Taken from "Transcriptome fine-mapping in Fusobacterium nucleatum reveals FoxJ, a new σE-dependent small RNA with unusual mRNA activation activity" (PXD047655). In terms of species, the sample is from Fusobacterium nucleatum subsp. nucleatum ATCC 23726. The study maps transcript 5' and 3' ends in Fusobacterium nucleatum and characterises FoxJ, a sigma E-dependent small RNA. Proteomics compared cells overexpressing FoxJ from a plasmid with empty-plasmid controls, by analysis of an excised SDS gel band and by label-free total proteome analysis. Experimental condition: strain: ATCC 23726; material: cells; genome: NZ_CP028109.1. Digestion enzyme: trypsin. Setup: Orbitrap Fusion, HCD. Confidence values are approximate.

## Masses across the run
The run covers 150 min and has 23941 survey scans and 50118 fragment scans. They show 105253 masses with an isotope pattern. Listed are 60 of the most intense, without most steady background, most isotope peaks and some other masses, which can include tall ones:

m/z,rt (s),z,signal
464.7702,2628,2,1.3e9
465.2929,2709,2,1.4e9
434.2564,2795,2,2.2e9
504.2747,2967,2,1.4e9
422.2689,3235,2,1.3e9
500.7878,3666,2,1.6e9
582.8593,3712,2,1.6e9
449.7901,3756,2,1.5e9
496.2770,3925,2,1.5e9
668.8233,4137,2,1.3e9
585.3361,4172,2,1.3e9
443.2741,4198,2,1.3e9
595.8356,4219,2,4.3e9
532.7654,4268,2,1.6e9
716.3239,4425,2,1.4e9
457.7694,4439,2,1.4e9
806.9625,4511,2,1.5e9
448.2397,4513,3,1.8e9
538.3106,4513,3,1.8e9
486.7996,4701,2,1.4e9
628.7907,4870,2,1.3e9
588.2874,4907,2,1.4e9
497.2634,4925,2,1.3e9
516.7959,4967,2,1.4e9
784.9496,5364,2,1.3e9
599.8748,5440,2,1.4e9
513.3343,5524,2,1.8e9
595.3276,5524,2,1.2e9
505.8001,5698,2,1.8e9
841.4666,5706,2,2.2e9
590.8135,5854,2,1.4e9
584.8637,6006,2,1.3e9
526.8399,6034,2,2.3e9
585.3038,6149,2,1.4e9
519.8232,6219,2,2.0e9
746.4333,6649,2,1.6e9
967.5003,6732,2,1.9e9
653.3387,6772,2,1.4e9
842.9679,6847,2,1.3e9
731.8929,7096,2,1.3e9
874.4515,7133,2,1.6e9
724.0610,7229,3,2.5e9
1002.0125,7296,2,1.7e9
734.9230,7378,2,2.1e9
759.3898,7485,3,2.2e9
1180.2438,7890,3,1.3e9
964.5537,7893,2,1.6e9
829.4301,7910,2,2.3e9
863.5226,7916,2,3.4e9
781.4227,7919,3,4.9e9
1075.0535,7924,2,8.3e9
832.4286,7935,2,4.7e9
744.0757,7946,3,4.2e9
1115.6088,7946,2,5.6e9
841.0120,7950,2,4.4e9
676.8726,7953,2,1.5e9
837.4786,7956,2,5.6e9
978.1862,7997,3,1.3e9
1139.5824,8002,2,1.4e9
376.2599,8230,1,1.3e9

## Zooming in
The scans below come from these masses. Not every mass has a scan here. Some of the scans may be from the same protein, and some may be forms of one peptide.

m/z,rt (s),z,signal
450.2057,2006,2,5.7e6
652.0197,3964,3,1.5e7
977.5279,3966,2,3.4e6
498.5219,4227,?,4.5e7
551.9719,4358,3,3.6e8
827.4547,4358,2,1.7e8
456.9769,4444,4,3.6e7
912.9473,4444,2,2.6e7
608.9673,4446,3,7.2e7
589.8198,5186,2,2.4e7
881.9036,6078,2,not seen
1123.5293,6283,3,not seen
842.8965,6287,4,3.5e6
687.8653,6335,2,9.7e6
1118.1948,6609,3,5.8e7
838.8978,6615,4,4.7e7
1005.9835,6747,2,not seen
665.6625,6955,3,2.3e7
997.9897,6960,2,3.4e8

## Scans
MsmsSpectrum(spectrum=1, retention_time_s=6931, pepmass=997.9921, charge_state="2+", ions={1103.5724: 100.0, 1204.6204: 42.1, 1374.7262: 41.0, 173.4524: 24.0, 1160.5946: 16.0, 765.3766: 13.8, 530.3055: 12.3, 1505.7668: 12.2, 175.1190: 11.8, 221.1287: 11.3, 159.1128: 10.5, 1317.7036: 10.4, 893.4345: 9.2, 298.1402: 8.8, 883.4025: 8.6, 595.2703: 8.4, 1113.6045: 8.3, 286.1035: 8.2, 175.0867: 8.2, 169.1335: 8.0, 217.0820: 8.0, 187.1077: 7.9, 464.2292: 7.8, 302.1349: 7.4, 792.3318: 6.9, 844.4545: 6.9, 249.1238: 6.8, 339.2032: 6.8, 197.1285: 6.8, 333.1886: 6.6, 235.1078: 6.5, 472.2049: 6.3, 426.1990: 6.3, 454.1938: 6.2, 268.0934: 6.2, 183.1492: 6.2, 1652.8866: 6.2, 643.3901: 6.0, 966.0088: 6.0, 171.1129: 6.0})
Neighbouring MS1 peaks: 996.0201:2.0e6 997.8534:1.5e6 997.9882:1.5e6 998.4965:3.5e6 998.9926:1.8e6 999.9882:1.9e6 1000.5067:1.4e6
Putative IDs: {"SVDTSMGLTPLQGLMMGTR": "secure, 99%"}
Explained peaks: 159.1128 (a2), 171.1129 (internal GL), 175.1190 (y1), 187.1077 (b2), 217.0820 (internal DT), 302.1349 (b3), 333.1886 (y3), 339.2032 (internal PLQ), 464.2292 (y4), 472.2049 (b5-H2O), 595.2703 (y5), 765.3766 (y7), 893.4345 (y8), 1103.5724 (y10), 1204.6204 (y11), 1317.7036 (y12), 1374.7262 (y13), 1505.7668 (y14)

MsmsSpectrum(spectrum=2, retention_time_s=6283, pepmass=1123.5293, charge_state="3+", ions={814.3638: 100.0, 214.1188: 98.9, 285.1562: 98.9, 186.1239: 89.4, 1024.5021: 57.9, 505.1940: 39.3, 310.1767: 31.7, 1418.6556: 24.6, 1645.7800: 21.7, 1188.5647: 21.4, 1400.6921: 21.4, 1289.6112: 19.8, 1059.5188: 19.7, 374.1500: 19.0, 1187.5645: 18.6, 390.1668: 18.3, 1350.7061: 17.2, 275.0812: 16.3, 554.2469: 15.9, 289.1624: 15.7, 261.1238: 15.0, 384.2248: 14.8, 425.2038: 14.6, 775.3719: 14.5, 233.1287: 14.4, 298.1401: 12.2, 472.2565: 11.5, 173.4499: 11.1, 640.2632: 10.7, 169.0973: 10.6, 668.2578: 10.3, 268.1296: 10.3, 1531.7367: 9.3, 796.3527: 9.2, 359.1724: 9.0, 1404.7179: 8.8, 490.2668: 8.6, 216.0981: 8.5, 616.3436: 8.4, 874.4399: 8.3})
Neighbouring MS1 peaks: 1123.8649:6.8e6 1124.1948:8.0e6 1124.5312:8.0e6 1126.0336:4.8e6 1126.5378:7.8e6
Putative IDs: {"NVAVFDTAFHQTMKPEAFM(+15.99)YPLPYEDYK": "uncertain, 50%", "NVAVFDTAFHQTM(+15.99)KPEAFMYPLPYEDYK": "uncertain, 40%"}
Positional isomers that this scan does not fully resolve.
Explained peaks (top candidate): 186.1239 (a2), 214.1188 (b2), 233.1287 (internal YP-CO), 261.1238 (internal YP), 268.1296 (b3-NH3), 285.1562 (b3), 298.1401 (internal PEA), 310.1767 (y2), 384.2248 (b4), 390.1668 (internal PYE), 425.2038 (y3), 505.1940 (internal PYED), 554.2469 (y4), 668.2578 (internal PYEDY), 796.3527 (y6-H2O), 814.3638 (y6), 1024.5021 (y8), 1187.5645 (y9), 1188.5647 (y9 isotope)

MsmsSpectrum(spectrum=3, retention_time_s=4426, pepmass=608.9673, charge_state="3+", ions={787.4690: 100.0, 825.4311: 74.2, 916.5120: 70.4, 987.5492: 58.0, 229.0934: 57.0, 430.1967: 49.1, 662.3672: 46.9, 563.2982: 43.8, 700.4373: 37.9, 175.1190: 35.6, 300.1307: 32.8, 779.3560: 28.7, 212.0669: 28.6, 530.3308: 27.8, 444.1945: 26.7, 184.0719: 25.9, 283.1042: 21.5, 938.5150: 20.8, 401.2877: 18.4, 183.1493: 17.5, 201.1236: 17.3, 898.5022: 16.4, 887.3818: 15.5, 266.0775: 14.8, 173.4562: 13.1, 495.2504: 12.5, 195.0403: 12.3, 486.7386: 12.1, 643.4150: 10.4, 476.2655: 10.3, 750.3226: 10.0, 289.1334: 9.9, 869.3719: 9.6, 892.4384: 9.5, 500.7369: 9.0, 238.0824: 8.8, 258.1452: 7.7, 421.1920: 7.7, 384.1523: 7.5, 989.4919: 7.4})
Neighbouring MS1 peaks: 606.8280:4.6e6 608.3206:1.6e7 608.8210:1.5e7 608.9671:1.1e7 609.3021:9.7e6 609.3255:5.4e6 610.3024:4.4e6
Putative IDs: {"YGFHGTSHLYVSGIMR": "probable, 90%"}
Explained peaks: 175.1190 (y1), 258.1452 (internal SGI), 289.1334 (y2-NH3), 444.1945 (b8++), 476.2655 (y4), 500.7369 (b9++), 563.2982 (y5), 662.3672 (y6), 750.3226 (b7), 825.4311 (y7), 869.3719 (b8-H2O), 887.3818 (b8), 938.5150 (y8)
Probably mixed in: NNAESGIELLR, 2+, precursor 608.32. Ions: 229.0934 (b2), 300.1307 (b3), 401.2877 (y3), 530.3308 (y4), 643.4150 (y5), 700.4373 (y6), 787.4690 (y7), 916.5120 (y8), 987.5492 (y9)

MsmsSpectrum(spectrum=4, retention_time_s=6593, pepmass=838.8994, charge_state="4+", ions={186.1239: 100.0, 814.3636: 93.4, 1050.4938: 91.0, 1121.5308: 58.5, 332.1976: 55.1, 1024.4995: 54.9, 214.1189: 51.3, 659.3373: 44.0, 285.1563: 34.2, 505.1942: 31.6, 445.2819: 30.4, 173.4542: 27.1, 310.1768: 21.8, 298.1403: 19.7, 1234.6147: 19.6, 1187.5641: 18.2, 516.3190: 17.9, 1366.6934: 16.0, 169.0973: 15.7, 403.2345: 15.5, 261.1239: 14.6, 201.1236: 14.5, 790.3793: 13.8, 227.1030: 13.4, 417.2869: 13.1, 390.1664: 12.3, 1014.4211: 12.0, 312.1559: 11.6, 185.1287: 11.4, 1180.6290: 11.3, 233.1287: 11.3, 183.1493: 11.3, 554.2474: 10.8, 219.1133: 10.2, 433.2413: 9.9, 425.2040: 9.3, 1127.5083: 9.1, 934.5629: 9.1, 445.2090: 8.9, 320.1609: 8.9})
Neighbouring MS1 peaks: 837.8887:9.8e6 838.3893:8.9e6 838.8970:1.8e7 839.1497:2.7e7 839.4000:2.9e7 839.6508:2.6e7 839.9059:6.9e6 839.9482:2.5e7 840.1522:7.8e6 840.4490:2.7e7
Putative IDs: {"NVAVFDTAFHQTMKPEAFMYPLPYEDYK": "probable, 90%"}
Explained peaks: 186.1239 (a2), 214.1189 (b2), 285.1563 (b3), 298.1403 (internal PEA), 310.1768 (y2), 320.1609 (internal TAF), 390.1664 (internal PYE), 425.2040 (y3), 445.2090 (internal PEAF), 505.1942 (internal PYED), 554.2474 (y4), 814.3636 (y6), 1024.4995 (y8), 1187.5641 (y9)

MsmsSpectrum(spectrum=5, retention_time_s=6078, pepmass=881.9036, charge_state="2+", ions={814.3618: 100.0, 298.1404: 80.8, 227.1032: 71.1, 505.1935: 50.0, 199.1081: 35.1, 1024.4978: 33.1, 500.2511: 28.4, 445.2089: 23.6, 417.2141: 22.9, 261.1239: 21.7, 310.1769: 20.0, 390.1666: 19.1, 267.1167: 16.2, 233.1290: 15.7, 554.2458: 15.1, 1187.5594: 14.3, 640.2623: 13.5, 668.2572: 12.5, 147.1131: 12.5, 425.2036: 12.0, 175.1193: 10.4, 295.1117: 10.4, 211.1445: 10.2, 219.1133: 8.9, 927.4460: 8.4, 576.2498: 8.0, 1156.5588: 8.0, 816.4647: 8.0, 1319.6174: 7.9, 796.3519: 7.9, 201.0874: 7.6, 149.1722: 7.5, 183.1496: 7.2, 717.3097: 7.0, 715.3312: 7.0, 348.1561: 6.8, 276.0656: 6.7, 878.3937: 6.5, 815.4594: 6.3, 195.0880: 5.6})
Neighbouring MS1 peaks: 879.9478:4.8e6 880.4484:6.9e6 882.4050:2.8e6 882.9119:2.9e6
Compared with scan 4, the neutral mass is about 1589.78 Da lighter. Recurring here: scan 4's y2, y3, y4, y6, y8 and y9.
Putative IDs: {"PEAFMYPLPYEDYK": "secure, 99%"}
Explained peaks: 147.1131 (y1), 183.1496 (internal PL-CO), 199.1081 (a2), 201.0874 (internal EA), 211.1445 (internal PL), 219.1133 (internal AF), 227.1032 (b2), 233.1290 (internal YP-CO), 261.1239 (internal YP), 267.1167 (internal MY-CO), 295.1117 (internal MY), 298.1404 (b3), 310.1769 (y2), 348.1561 (internal EAF), 390.1666 (internal PYE), 417.2141 (a4), 425.2036 (y3), 445.2089 (b4), 505.1935 (internal PYED), 554.2458 (y4), 576.2498 (b5), 668.2572 (internal PYEDY), 715.3312 (internal PLPYED), 717.3097 (y5), 796.3519 (y6-H2O), 814.3618 (y6), 927.4460 (y7), 1024.4978 (y8), 1187.5594 (y9)

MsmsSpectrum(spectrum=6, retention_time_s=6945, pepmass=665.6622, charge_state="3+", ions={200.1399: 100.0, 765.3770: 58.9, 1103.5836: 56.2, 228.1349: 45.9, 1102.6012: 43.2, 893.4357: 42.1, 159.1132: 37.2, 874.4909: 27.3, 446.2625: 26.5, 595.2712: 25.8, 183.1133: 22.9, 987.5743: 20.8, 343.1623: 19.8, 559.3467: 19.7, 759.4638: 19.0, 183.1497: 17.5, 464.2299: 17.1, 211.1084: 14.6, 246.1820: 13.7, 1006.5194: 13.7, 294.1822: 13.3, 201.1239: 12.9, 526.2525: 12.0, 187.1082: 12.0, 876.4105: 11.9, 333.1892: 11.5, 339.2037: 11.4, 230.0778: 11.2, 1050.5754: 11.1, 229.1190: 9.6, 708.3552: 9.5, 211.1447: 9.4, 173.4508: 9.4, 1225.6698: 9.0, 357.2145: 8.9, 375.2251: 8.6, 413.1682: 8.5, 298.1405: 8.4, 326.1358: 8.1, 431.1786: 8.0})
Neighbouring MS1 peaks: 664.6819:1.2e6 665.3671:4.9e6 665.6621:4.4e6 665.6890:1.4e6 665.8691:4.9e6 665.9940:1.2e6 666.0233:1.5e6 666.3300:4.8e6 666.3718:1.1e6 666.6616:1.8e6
The same neutral mass as scan 1, at another charge and at about the same time. Recurring here: scan 1's b2, y3, y4, y5, y7 and y8.
Putative IDs: {"SVDTSMGLTPLQGLMMGTR": "secure, 99%"}
Explained peaks: 159.1132 (a2), 187.1082 (b2), 298.1405 (y5++), 333.1892 (y3), 339.2037 (internal PLQ), 464.2299 (y4), 595.2712 (y5), 708.3552 (y6), 765.3770 (y7), 876.4105 (y8-NH3), 893.4357 (y8), 1006.5194 (y9)
Probably mixed in: NLDLDSIIAEVK, 2+, precursor 665.37. Ions: 228.1349 (b2), 246.1820 (y2), 343.1623 (b3), 375.2251 (y3), 446.2625 (y4), 559.3467 (y5), 759.4638 (y7), 874.4909 (y8), 987.5743 (y9), 1102.6012 (y10)

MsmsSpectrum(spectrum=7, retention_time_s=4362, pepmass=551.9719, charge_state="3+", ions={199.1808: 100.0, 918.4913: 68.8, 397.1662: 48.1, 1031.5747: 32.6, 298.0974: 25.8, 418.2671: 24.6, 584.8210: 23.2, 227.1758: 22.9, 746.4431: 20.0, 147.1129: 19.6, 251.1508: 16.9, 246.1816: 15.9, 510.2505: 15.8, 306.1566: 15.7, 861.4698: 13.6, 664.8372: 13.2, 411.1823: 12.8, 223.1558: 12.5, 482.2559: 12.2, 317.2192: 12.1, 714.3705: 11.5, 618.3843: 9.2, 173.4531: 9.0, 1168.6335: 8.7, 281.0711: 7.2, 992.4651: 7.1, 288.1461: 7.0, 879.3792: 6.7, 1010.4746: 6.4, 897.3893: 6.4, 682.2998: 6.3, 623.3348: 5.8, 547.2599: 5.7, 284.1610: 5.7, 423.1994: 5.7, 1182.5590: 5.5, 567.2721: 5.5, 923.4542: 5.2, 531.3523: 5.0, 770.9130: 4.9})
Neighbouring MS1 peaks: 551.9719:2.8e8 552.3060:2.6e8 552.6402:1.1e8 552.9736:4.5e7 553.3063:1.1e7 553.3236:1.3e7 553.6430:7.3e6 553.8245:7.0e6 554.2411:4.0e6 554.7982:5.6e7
Putative IDs: {"IIVC(+57.02)HLGN(+0.98)GASITAVK": "secure, 99%"}
Explained peaks: 147.1129 (y1), 199.1808 (a2), 223.1558 (internal HL-CO), 227.1758 (b2), 246.1816 (y2), 251.1508 (internal HL), 298.0974 (internal C(+57.02)H), 317.2192 (y3), 397.1662 (internal VC(+57.02)H), 411.1823 (internal C(+57.02)HL), 418.2671 (y4), 423.1994 (internal HLGN(+0.98)), 510.2505 (b10-NH3++), 531.3523 (y5), 584.8210 (y12++), 618.3843 (y6), 623.3348 (b5), 664.8372 (y13++), 714.3705 (y14++), 746.4431 (y8), 770.9130 (y15++), 861.4698 (y9), 918.4913 (y10), 1031.5747 (y11), 1168.6335 (y12)

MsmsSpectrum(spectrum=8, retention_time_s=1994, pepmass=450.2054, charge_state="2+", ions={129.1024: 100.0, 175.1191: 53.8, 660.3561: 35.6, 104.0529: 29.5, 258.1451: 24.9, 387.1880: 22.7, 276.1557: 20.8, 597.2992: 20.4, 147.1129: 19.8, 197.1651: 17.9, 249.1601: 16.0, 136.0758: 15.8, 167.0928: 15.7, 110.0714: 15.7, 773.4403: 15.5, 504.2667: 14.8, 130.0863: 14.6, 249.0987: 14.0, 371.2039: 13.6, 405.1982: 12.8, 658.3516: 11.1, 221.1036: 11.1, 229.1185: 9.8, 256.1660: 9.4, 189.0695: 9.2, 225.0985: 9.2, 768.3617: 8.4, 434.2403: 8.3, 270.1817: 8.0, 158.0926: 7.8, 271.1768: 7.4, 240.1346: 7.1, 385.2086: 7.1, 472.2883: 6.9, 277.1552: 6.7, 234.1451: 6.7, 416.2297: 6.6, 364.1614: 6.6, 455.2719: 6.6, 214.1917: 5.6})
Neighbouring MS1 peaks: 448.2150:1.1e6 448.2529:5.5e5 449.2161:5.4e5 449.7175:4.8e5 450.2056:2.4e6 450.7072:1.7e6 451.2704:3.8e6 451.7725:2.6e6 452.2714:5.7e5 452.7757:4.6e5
Putative IDs: {"MGNPEHSK": "secure, 99%"}
Explained peaks: 104.0529 (M immonium), 110.0714 (H immonium), 129.1024 (y1-H2O), 130.0863 (y1-NH3), 147.1129 (y1), 189.0695 (b2), 234.1451 (y2), 364.1614 (internal PEH), 371.2039 (y3), 597.2992 (y5), 768.3617 (y7)

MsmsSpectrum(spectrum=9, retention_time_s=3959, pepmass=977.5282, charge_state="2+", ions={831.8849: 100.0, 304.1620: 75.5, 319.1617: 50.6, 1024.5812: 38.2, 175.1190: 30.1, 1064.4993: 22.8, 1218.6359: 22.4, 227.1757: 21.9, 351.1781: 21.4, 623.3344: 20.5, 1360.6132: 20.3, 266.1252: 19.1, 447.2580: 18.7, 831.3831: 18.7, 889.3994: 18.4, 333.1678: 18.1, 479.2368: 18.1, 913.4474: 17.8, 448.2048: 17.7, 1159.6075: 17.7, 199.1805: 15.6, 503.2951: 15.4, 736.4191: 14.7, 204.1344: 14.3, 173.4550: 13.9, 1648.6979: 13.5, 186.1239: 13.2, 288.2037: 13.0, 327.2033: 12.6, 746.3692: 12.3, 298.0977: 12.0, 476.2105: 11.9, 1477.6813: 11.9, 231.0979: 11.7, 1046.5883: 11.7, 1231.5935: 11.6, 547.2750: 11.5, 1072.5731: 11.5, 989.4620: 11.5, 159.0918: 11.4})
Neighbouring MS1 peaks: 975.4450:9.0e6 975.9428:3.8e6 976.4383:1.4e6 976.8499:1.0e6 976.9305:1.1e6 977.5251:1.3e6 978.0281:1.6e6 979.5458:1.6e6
Relative to scan 7, the neutral mass is about 300.15 Da heavier. Shared peaks include scan 7's b2 and b5. Shifted by that mass: scan 7's y1 to 447.2580 (y4 here), y8 to 1046.5883 (y11 here), y10 to 1218.6359 (y13 here).
Putative IDs: {"IIVC(+57.02)HLGN(+0.98)GASITAVKDGK": "probable, 85%"}
Explained peaks: 186.1239 (y2-H2O), 199.1805 (a2), 204.1344 (y2), 227.1757 (b2), 319.1617 (y3), 447.2580 (y4), 623.3344 (b5), 736.4191 (b6), 1046.5883 (y11), 1218.6359 (y13)

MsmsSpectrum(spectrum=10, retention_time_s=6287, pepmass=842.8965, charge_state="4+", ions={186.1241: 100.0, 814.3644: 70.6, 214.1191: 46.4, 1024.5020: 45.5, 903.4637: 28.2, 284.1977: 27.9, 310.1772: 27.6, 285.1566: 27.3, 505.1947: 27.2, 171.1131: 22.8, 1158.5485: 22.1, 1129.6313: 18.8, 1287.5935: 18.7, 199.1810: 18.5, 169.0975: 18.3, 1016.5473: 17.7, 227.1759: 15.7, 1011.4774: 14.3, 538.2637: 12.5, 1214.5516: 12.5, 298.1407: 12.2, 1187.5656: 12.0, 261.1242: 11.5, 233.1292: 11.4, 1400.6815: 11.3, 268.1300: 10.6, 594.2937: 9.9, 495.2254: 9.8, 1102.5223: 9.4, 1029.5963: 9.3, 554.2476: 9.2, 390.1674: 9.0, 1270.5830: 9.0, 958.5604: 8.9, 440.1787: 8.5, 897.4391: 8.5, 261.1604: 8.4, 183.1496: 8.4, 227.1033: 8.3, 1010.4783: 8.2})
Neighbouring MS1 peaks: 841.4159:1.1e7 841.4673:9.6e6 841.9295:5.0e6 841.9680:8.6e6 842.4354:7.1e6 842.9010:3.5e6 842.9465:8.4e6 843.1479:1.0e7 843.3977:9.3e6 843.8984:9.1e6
Putative IDs: {"NVAVFDTAFHQTM(+15.99)KPEAFMYPLPYEDYK": "uncertain, 50%", "NVAVFDTAFHQTMKPEAFM(+15.99)YPLPYEDYK": "uncertain, 40%"}
Positional isomers that this scan does not fully resolve.
Explained peaks (top candidate): 171.1131 (internal VA), 186.1241 (a2), 214.1191 (b2), 227.1033 (internal PE), 233.1292 (internal YP-CO), 261.1242 (internal YP), 268.1300 (b3-NH3), 285.1566 (b3), 298.1407 (internal PEA), 310.1772 (y2), 390.1674 (internal PYE), 505.1947 (internal PYED), 554.2476 (y4), 814.3644 (y6), 1024.5020 (y8), 1187.5656 (y9)

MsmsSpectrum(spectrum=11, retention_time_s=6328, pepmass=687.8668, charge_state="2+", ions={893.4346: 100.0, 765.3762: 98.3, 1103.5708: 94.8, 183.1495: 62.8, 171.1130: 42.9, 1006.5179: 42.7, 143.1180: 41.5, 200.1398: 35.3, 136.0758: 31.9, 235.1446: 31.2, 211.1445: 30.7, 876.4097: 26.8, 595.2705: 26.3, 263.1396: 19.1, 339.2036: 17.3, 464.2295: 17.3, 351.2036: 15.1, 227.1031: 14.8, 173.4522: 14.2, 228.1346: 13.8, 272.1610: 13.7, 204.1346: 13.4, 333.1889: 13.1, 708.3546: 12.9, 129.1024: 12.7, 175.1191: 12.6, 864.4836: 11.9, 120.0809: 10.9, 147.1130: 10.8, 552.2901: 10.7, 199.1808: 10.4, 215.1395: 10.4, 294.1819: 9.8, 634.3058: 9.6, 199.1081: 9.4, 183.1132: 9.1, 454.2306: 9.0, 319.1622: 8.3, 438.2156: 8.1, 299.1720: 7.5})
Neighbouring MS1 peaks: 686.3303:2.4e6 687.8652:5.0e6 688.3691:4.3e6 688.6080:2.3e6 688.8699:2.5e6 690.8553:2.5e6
Relative to scan 6, the neutral mass is about 620.25 Da lighter. Shared peaks include that scan's y3, y4, y5, y6, y7, y8 and y9.
Putative IDs: {"GLTPLQGLMMGTR": "secure, 99%"}
Explained peaks: 143.1180 (a2), 171.1130 (b2), 175.1191 (y1), 183.1495 (internal PL-CO), 199.1081 (internal TP), 211.1445 (internal PL), 215.1395 (internal LT), 272.1610 (b3), 299.1720 (internal LQG), 333.1889 (y3), 339.2036 (internal PLQ), 351.2036 (b4-H2O), 438.2156 (y8-H2O++), 464.2295 (y4), 552.2901 (y10++), 595.2705 (y5), 708.3546 (y6), 765.3762 (y7), 876.4097 (y8-NH3), 893.4346 (y8), 1006.5179 (y9), 1103.5708 (y10)

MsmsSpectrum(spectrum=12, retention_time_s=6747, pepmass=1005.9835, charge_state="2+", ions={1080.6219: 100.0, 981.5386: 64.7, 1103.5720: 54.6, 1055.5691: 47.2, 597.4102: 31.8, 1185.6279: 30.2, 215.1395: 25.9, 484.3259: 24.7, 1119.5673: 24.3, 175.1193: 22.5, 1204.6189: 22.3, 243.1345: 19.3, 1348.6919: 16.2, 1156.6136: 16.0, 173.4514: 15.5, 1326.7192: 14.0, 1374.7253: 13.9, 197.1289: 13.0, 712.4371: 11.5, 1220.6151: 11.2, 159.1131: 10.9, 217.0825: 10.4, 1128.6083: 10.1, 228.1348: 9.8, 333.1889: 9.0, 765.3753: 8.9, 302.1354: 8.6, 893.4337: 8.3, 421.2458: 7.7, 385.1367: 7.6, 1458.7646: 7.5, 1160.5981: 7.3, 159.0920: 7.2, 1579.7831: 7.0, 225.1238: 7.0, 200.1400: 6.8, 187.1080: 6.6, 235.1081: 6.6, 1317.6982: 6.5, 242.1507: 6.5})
Compared with scan 1, the neutral mass is about 15.98 Da heavier. The peaks in common include scan 1's y1, y3, y7, y8, y10, y11, y12 and y13.
Putative IDs: {"SVDTSM(+15.99)GLTPLQGLMMGTR": "secure, 99%"}
Explained peaks: 159.1131 (a2), 175.1193 (y1), 187.1080 (b2), 302.1354 (b3), 333.1889 (y3), 765.3753 (y7), 893.4337 (y8), 1103.5720 (y10), 1204.6189 (y11), 1317.6982 (y12), 1374.7253 (y13)

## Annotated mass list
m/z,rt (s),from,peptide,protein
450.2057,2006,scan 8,MGNPEHSK,ackA
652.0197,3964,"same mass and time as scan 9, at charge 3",IIVC(+57.02)HLGN(+0.98)GASITAVKDGK,ackA
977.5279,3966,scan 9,IIVC(+57.02)HLGN(+0.98)GASITAVKDGK,ackA
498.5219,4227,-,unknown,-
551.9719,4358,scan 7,IIVC(+57.02)HLGN(+0.98)GASITAVK,ackA
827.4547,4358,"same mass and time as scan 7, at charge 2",IIVC(+57.02)HLGN(+0.98)GASITAVK,ackA
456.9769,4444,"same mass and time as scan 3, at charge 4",YGFHGTSHLYVSGIMR,ackA
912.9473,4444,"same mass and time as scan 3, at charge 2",YGFHGTSHLYVSGIMR,ackA
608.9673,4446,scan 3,YGFHGTSHLYVSGIMR,ackA
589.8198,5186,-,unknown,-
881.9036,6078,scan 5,PEAFMYPLPYEDYK,ackA
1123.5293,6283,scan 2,NVAVFDTAFHQTMKPEAFM(+15.99)YPLPYEDYK (site uncertain),ackA
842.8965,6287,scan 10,NVAVFDTAFHQTM(+15.99)KPEAFMYPLPYEDYK (site uncertain),ackA
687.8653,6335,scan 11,GLTPLQGLMMGTR,ackA
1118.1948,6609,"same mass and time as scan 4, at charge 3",NVAVFDTAFHQTMKPEAFMYPLPYEDYK,ackA
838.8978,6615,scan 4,NVAVFDTAFHQTMKPEAFMYPLPYEDYK,ackA
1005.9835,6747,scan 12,SVDTSM(+15.99)GLTPLQGLMMGTR,ackA
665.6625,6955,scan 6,SVDTSMGLTPLQGLMMGTR,ackA
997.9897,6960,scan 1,SVDTSMGLTPLQGLMMGTR,ackA

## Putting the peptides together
- Scans 1, 2, 3, 4, 5, 6, 7, 8, 9, 10, 11 and 12: 8 peptides of Acetate kinase (ackA, Q8RED7). These scans cover residues 144-171, 178-193 and 196-241 of its 398 residues.